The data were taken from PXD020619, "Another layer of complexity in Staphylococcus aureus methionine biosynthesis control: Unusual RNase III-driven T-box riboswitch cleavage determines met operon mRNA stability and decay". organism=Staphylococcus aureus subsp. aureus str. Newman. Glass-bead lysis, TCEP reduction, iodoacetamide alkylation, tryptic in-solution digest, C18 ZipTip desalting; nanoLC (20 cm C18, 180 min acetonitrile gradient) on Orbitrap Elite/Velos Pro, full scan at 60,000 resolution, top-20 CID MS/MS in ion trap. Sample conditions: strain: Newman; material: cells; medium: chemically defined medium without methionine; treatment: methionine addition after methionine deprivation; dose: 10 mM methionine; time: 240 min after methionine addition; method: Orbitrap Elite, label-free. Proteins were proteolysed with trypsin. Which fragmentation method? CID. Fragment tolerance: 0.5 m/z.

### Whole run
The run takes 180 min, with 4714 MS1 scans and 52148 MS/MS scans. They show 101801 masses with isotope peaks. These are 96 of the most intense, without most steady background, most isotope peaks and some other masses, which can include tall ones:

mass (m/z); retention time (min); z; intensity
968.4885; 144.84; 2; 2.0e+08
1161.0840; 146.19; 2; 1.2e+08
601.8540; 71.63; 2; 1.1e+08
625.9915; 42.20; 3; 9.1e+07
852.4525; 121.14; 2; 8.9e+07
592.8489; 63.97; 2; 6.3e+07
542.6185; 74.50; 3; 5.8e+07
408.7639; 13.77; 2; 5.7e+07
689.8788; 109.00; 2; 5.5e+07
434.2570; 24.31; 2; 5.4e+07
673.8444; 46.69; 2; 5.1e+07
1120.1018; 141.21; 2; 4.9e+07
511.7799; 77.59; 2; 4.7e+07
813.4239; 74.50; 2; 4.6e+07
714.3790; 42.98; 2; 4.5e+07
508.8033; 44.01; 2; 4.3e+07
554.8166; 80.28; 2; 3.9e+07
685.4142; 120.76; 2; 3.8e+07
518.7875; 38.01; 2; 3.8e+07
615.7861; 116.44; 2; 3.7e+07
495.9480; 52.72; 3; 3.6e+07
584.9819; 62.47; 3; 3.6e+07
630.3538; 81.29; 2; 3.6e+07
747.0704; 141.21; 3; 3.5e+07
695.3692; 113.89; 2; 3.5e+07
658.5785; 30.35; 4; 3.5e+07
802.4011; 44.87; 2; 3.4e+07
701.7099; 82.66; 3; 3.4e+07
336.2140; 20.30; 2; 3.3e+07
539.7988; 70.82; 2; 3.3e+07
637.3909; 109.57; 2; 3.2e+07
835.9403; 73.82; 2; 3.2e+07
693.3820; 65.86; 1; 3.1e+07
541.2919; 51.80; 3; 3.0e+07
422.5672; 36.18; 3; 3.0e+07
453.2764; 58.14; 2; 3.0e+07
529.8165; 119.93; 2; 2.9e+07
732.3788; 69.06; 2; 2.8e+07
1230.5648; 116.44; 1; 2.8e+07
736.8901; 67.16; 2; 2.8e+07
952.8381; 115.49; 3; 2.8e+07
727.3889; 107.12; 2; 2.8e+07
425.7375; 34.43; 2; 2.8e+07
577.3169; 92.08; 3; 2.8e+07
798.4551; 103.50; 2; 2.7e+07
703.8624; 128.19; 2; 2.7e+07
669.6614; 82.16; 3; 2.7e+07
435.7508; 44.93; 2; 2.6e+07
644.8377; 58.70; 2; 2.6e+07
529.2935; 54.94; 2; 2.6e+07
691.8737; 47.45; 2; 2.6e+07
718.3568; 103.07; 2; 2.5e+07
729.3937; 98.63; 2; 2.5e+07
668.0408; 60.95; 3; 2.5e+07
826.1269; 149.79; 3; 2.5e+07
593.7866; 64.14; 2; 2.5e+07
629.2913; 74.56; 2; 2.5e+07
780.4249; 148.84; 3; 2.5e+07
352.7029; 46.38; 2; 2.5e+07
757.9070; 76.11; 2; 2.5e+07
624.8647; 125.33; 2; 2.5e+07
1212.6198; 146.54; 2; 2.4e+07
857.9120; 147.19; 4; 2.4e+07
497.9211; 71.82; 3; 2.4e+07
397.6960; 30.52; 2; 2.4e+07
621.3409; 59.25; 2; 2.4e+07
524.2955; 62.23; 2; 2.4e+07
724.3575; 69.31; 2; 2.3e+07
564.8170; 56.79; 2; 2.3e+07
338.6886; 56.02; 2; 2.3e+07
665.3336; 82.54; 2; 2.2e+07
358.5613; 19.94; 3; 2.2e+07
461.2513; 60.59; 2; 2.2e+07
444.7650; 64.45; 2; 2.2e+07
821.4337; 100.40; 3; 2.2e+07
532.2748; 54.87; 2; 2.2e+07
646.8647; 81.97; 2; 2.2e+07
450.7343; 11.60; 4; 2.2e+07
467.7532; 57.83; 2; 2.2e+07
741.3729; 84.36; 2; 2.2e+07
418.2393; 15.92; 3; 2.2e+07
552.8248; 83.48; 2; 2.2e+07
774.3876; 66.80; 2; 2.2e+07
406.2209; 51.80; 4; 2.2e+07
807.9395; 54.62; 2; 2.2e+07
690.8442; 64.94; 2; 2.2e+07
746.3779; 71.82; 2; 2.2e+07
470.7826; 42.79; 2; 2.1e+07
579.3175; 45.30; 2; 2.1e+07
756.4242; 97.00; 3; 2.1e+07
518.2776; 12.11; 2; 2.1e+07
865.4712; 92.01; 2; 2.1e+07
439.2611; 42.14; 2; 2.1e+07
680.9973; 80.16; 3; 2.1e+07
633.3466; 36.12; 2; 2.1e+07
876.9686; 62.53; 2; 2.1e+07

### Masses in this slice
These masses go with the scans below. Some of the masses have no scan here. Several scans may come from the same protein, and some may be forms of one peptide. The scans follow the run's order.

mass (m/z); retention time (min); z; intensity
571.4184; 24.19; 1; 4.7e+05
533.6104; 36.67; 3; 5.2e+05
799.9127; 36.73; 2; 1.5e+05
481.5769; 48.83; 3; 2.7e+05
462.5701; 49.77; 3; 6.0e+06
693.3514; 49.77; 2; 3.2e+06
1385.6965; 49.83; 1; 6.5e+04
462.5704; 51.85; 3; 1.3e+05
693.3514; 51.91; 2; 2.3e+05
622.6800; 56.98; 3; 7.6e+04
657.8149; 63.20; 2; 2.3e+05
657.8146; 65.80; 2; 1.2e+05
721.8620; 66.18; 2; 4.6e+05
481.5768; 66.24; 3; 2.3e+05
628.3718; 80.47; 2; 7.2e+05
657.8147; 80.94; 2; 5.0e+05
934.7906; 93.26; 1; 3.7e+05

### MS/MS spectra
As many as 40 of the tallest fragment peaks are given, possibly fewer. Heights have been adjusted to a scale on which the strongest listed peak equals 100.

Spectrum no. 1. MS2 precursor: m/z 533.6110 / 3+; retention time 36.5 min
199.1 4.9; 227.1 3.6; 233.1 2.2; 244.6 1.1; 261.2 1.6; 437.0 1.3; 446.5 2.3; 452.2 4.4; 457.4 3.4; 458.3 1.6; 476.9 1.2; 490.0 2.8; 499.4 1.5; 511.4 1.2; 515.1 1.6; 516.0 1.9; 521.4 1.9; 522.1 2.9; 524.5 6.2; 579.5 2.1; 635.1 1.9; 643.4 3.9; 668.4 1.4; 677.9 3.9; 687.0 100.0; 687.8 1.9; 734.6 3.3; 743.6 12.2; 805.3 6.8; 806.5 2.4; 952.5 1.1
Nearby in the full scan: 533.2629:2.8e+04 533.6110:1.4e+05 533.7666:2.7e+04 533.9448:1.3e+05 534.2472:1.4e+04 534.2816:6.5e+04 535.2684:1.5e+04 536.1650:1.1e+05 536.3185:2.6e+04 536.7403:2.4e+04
Labelled peaks: a(2) 199.1, b(2) 227.1, y(6)++ 457.4, y(8)++ 579.5, y(9)++ 643.4, y(10)-H2O++ 677.9, y(10)++ 687.0, y(11)-H2O++ 734.6, y(11)++ 743.6
Interpretation: ILSQEDYFDK(cam)KR
Estimated probability: 35%
Not ruled out: ILSQEDYFDKK(cam)R [35%]; another sequence or form [30%]
The doubt is over which residue is modified.

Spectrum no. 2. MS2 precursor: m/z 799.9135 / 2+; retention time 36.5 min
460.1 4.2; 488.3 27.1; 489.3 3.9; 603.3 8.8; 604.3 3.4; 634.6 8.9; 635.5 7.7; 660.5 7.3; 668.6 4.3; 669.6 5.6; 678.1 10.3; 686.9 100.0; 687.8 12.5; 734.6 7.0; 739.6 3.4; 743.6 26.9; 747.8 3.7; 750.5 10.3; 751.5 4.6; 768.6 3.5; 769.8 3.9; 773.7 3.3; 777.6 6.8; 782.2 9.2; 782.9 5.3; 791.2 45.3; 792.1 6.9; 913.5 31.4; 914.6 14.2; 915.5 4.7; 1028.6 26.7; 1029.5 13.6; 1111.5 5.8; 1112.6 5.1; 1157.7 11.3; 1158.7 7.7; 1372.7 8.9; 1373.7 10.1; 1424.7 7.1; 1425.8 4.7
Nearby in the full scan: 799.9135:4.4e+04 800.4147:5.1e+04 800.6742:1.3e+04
Labelled peaks: y(3) 488.3, y(3) M+1 489.3, y(4) 603.3, y(4) M+1 604.3, y(9)-H2O++ 634.6, y(10)-H2O++ 678.1, y(10)++ 686.9, y(11)++ 743.6, y(5) 750.5, y(5) M+1 751.5, prec-H2O++ 791.2, y(6) 913.5, y(6) M+1 914.6, y(7) 1028.6, y(7) M+1 1029.5, b(9) 1111.5, b(9) M+1 1112.6, y(8) 1157.7, y(8) M+1 1158.7, y(10) 1372.7, b(11) 1424.7, b(11) M+1 1425.8
Interpretation: ILSQEDYFDK(cam)KR
Estimated probability: 40%
Not ruled out: ILSQEDYFDKK(cam)R [35%]; another sequence or form [25%]
The doubt is over which residue is modified.

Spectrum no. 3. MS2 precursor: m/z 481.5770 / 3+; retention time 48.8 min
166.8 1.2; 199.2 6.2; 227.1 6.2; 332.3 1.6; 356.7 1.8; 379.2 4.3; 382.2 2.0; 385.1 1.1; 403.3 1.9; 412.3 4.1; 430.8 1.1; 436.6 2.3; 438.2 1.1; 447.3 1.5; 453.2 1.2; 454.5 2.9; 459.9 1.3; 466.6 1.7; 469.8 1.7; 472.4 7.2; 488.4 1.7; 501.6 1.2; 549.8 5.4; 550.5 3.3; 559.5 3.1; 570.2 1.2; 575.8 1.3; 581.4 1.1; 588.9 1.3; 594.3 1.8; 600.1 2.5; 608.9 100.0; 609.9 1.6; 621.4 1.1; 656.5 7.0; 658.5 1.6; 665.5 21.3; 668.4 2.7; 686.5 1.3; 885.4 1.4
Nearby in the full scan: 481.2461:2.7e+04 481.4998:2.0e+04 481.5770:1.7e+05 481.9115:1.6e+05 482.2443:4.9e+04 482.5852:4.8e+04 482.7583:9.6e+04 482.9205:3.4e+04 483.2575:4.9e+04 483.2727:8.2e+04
Labelled peaks: a(2) 199.2, b(2) 227.1, y(5)++ 379.2, y(6)++ 436.6, y(9)++ 608.9, y(10)-H2O++ 656.5, y(10)++ 665.5, b(6)-H2O 668.4
Interpretation: ILSQEDYFDK(cam)K
Estimated probability: 65%
Not ruled out: ILSQEDYFDKK(cam) [5%]; another sequence or form [30%]
The doubt is over which residue is modified.

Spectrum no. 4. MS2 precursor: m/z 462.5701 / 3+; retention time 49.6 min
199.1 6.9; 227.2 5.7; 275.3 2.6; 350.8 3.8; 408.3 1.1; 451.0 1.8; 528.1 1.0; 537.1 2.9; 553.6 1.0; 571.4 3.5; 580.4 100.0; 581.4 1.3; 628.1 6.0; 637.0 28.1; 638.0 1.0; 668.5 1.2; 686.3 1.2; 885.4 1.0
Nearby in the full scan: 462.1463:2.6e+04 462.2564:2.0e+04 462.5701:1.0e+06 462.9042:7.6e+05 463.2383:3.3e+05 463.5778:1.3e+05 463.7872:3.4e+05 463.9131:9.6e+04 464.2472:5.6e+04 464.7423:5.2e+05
Labelled peaks: a(2) 199.1, b(2) 227.2, y(2) 275.3, y(5)++ 350.8, y(8)++ 537.1, b(5) 571.4, y(9)++ 580.4, y(10)-H2O++ 628.1, y(10)++ 637.0, b(6) 686.3
Interpretation: ILSQEDYFDKK
Estimated probability: 99%

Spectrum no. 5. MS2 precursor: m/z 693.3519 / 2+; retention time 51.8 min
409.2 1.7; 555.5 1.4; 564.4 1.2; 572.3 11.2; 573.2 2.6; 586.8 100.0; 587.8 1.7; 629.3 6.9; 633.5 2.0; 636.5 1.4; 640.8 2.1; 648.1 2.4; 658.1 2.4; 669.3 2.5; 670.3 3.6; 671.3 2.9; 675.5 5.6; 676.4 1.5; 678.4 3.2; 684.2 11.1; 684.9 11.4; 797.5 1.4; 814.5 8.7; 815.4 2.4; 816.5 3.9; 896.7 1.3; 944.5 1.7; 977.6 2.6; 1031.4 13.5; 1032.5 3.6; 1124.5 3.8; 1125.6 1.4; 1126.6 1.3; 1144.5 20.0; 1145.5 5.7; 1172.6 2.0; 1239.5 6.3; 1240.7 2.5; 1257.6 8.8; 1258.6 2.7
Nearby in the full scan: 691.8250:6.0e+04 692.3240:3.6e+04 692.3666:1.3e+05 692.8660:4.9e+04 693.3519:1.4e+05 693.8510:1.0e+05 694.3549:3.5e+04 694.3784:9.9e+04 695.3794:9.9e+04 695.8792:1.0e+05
Labelled peaks: y(3) 409.2, y(4) 572.3, y(4) M+1 573.2, y(10)++ 629.3, y(5)-H2O 669.3, y(5)-NH3 670.3, prec-H2O++ 684.2, b(7)-NH3 797.5, b(7) 814.5, b(7) M+1 815.4, y(6) 816.5, b(8) 977.6, y(8) 1031.4, y(8) M+1 1032.5, b(9) 1124.5, b(9) M+1 1125.6, y(9) 1144.5, y(9) M+1 1145.5, y(10) 1257.6, y(10) M+1 1258.6
Interpretation: KILSQEDYFDK
Estimated probability: 99%

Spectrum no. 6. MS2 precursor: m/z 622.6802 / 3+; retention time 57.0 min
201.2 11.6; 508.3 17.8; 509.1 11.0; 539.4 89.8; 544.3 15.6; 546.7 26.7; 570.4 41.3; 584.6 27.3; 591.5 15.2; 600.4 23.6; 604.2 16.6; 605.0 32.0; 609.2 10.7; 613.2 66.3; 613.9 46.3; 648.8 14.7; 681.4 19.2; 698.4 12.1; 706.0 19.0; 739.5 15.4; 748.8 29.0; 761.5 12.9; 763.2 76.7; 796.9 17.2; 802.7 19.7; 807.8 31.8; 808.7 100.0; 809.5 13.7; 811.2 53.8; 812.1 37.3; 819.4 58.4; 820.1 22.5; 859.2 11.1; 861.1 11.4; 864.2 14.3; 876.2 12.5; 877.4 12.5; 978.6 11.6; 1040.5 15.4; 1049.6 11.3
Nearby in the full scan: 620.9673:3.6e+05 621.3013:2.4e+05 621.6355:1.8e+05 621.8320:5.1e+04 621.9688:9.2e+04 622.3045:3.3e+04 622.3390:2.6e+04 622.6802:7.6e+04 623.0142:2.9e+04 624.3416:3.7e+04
Labelled peaks: a(2) 201.2, b(12)+++ 508.3, y(13)+++ 546.7, y(5) 570.4, y(14)+++ or b(9)++ 584.6, y(10)++ 609.2, b(10)++ 648.8, y(6)-NH3 681.4, y(6) 698.4, y(11)++ 706.0, b(12)++ 761.5, y(12)++ 763.2, b(13)++ 811.2, y(13)++ 819.4, y(14)++ 876.2, b(8) 1040.5
Interpretation: DIINH(cam)LNYKQPQVVK
Estimated probability: 85%
Not ruled out: another sequence or form [15%]

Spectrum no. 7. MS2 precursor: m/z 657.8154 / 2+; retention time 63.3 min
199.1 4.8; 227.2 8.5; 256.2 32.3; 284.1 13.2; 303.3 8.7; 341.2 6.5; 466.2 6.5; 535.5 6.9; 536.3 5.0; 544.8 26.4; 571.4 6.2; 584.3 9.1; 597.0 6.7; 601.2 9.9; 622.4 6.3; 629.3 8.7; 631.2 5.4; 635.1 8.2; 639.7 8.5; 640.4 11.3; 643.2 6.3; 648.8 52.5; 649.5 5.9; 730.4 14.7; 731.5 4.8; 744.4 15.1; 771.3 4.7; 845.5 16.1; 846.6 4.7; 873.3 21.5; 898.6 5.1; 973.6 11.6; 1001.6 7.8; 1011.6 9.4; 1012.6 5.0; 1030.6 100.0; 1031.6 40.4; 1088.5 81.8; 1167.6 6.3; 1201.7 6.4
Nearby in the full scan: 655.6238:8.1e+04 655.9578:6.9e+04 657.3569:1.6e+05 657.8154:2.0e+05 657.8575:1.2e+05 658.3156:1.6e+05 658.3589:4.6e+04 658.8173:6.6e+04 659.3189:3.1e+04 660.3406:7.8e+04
Compared with scan 4, the neutral mass is about 71.07 Da lighter. Recurring here: scan 4's b(2) and b(5). Shifted by that mass, divided by the ion's charge: that scan's y(9)++ to 544.8 (y(8)++ here), y(10)++ to 601.2 (y(9)++ here).
Labelled peaks: a(2) 199.1, b(2) 227.2, y(3) 466.2, y(8)++ 544.8, b(5) 571.4, y(9)++ 601.2, y(4) 629.3, prec-H2O++ 648.8, y(5) 744.4, y(6) 873.3, y(7) 1001.6, y(8) 1088.5, y(9) 1201.7
Interpretation: ILSQEDYFD(cam)K
Estimated probability: 60%
Not ruled out: ILSQEDYFDK(cam) [10%]; another sequence or form [30%]
The doubt is over which residue is modified.

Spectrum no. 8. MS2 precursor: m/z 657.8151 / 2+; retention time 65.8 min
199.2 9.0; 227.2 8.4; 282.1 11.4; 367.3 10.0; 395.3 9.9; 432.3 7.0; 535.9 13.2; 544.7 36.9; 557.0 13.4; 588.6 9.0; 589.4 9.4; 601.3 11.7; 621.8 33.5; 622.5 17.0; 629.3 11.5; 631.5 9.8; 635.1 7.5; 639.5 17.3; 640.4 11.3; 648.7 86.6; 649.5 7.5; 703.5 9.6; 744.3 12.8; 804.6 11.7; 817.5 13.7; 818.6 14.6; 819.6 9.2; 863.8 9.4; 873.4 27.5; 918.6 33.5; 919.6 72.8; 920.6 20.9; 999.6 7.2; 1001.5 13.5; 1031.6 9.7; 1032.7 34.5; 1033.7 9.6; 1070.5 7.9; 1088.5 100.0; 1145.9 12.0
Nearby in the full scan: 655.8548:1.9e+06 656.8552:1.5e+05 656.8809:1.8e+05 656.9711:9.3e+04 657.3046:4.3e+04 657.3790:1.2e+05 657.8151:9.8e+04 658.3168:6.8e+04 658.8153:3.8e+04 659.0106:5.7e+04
Compared with scan 4, the neutral mass is about 71.07 Da lighter. Recurring here: scan 4's b(2). Moved by the same mass, divided by the ion's charge: scan 4's y(9)++ to 544.7 (y(8)++ here), y(10)++ to 601.3 (y(9)++ here).
Labelled peaks: a(2) 199.2, b(2) 227.2, y(8)-H2O++ 535.9, y(8)++ 544.7, y(9)++ 601.3, y(4) 629.3, prec-H2O++ 648.7, y(5) 744.3, y(6) 873.4, y(7) 1001.5, y(8)-H2O 1070.5, y(8) 1088.5
Interpretation: ILSQEDYFD(cam)K
Estimated probability: 55%
Not ruled out: ILSQEDYFDK(cam) [10%]; ILSQED(cam)YFDK [5%]; another sequence or form [30%]
The doubt is over which residue is modified.

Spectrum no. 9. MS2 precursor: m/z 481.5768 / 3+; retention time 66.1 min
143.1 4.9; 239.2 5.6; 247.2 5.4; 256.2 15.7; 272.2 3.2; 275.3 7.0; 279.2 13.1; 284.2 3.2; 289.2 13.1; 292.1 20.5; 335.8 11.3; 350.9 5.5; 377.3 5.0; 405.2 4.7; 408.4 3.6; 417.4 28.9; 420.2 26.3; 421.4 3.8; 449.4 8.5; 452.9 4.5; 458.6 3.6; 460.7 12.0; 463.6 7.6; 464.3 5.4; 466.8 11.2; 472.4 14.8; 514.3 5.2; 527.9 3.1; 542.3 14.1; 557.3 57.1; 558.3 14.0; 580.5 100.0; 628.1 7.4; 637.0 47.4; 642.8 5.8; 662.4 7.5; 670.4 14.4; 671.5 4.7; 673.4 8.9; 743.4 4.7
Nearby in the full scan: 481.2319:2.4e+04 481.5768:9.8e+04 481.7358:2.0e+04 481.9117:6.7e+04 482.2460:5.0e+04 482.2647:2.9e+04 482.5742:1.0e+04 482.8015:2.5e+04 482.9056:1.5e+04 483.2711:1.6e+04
Compared with scan 4, the neutral mass is about 57.02 Da heavier. The peaks in common include that scan's y(2), y(5)++, y(9)++ and y(10)++. Moved by the same mass: that scan's b(2) to 284.2, b(6) to 743.4.
Labelled peaks: a(1) 143.1, a(2) 256.2, y(2) 275.3, b(2) 284.2, y(5)++ 350.9, y(6)++ 408.4, y(9)++ 580.5, y(10)++ 637.0, b(6) 743.4
Interpretation: (cam)-ILSQEDYFDKK
Estimated probability: 85%
Not ruled out: another sequence or form [15%]

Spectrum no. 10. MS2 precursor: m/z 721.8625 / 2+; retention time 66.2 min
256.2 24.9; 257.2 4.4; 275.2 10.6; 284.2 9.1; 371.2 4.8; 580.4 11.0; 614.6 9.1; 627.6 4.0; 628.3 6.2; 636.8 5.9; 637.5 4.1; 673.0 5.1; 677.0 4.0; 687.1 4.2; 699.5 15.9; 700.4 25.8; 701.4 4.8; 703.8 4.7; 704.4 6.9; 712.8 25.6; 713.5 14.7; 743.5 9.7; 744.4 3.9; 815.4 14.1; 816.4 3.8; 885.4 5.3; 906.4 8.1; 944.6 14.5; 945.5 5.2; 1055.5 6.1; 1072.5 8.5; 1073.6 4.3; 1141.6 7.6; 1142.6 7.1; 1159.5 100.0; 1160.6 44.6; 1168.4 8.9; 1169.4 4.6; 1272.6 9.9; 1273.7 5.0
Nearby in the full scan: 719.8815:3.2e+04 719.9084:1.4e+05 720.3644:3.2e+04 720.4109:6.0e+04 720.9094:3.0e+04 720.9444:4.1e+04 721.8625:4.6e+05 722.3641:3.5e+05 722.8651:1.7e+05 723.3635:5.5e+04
Same neutral mass as scan 9, at another charge and at about the same time. Recurring here: that scan's b(2), b(6), y(2), y(9)++ and y(10)++.
Labelled peaks: a(2) 256.2, y(2) 275.2, b(2) 284.2, b(3) 371.2, y(9)++ 580.4, b(5) 628.3, y(10)++ 636.8, y(5) 700.4, y(5) M+1 701.4, prec-H2O++ 712.8, b(6) 743.5, b(6) M+1 744.4, y(6) 815.4, y(6) M+1 816.4, b(7) 906.4, y(7) 944.6, y(7) M+1 945.5, y(8)-NH3 1055.5, y(8) 1072.5, y(8) M+1 1073.6, y(9)-H2O 1141.6, y(9) 1159.5, y(9) M+1 1160.6, b(9) 1168.4, b(9) M+1 1169.4, y(10) 1272.6, y(10) M+1 1273.7
Interpretation: (cam)-ILSQEDYFDKK
Estimated probability: 85%
Not ruled out: another sequence or form [15%]

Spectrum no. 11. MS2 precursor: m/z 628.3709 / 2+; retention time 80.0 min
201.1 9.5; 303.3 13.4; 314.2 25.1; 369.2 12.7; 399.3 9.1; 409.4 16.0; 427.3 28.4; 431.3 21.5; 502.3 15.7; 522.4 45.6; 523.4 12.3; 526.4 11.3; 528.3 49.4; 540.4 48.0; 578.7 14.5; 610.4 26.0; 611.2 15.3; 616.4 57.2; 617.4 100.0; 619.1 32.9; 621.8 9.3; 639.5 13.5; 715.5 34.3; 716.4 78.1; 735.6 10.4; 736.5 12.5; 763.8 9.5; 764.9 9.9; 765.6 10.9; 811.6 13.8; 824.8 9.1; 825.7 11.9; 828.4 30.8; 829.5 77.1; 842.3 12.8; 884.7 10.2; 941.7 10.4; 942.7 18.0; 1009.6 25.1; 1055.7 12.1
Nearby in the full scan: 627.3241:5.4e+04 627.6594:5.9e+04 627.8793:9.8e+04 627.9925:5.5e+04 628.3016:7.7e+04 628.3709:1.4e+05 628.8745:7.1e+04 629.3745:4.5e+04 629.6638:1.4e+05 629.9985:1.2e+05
Labelled peaks: b(2) 201.1, y(2) 303.3, b(3) 314.2, a(4) 399.3, b(4)-H2O 409.4, b(4) 427.3, y(3) 431.3, y(4) 502.3, b(5)-H2O 522.4, b(5)-H2O M+1 523.4, y(9)++ 528.3, b(5) 540.4, y(5) 617.4, prec-H2O++ 619.1, b(6) 639.5, y(6) 716.4, b(7)-H2O 736.5, b(8) 825.7, y(7) 829.5, y(8) 942.7, y(9) 1055.7
Interpretation: TVLILVN(deam)AQQR
Estimated probability: 98%

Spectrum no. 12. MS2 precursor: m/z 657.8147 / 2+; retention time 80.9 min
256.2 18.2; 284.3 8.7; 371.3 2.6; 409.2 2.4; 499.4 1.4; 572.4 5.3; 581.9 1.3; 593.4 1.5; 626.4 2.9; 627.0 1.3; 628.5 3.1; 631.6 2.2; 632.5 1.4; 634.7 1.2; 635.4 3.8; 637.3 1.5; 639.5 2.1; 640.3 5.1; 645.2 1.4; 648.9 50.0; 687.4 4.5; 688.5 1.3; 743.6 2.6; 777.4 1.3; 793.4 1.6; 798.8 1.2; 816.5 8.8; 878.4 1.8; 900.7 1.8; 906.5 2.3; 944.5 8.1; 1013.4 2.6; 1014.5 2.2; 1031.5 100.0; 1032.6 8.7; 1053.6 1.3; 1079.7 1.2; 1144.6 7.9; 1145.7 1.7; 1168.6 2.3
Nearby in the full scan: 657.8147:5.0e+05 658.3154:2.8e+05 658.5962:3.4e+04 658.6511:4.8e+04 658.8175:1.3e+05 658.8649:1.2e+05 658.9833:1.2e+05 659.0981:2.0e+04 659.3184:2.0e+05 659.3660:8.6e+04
Compared with scan 5, the neutral mass is about 71.07 Da lighter. Shared peaks include scan 5's y(3), y(4), y(6), y(8) and y(9). Shifted by that mass: scan 5's b(7) to 743.6 (b(6) here), b(8) to 906.5 (b(7) here), b(9) to 1053.6 (b(8) here).
Labelled peaks: a(2) 256.2, b(2) 284.3, b(3) 371.3, y(3) 409.2, b(4) 499.4, y(4) 572.4, b(5) 628.5, prec-H2O++ 648.9, y(5) 687.4, y(5) M+1 688.5, b(6) 743.6, y(6) 816.5, b(7) 906.5, y(7) 944.5, y(8)-H2O 1013.4, y(8) 1031.5, y(8) M+1 1032.6, b(8) 1053.6, y(9) 1144.6, y(9) M+1 1145.7, b(9) 1168.6
Interpretation: (cam)-ILSQEDYFDK
Estimated probability: 80%
Not ruled out: another sequence or form [20%]

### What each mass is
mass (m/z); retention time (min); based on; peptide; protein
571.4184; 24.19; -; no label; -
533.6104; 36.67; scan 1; ILSQEDYFDK(cam)KR (only a guess); sarA, if the peptide is right
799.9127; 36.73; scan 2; ILSQEDYFDK(cam)KR (only a guess); sarA, if the peptide is right
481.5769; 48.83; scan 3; ILSQEDYFDK(cam)K (uncertain); sarA, if the peptide is right
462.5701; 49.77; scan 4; ILSQEDYFDKK; sarA
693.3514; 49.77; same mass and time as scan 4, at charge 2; ILSQEDYFDKK; sarA
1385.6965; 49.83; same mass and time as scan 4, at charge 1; ILSQEDYFDKK; sarA
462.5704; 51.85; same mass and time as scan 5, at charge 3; KILSQEDYFDK; sarA
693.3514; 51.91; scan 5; KILSQEDYFDK; sarA
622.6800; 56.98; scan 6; DIINH(cam)LNYKQPQVVK; sarA
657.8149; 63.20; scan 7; ILSQEDYFD(cam)K (uncertain); sarA, if the peptide is right
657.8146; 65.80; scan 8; ILSQEDYFD(cam)K (uncertain); sarA, if the peptide is right
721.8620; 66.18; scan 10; (cam)-ILSQEDYFDKK; sarA
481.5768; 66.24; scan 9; (cam)-ILSQEDYFDKK; sarA
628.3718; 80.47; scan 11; TVLILVN(deam)AQQR; sarA
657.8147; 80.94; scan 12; (cam)-ILSQEDYFDK (uncertain); sarA, if the peptide is right
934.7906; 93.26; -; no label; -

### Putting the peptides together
- Scans 4, 5, 6, 9, 10 and 11: 4 peptides of Transcriptional regulator SarA (sarA, A6QES8). These scans cover residues 55-69, 72-83 and 91-101 of its 124 residues. Scans 1, 2, 3, 7, 8 and 12 may belong here too.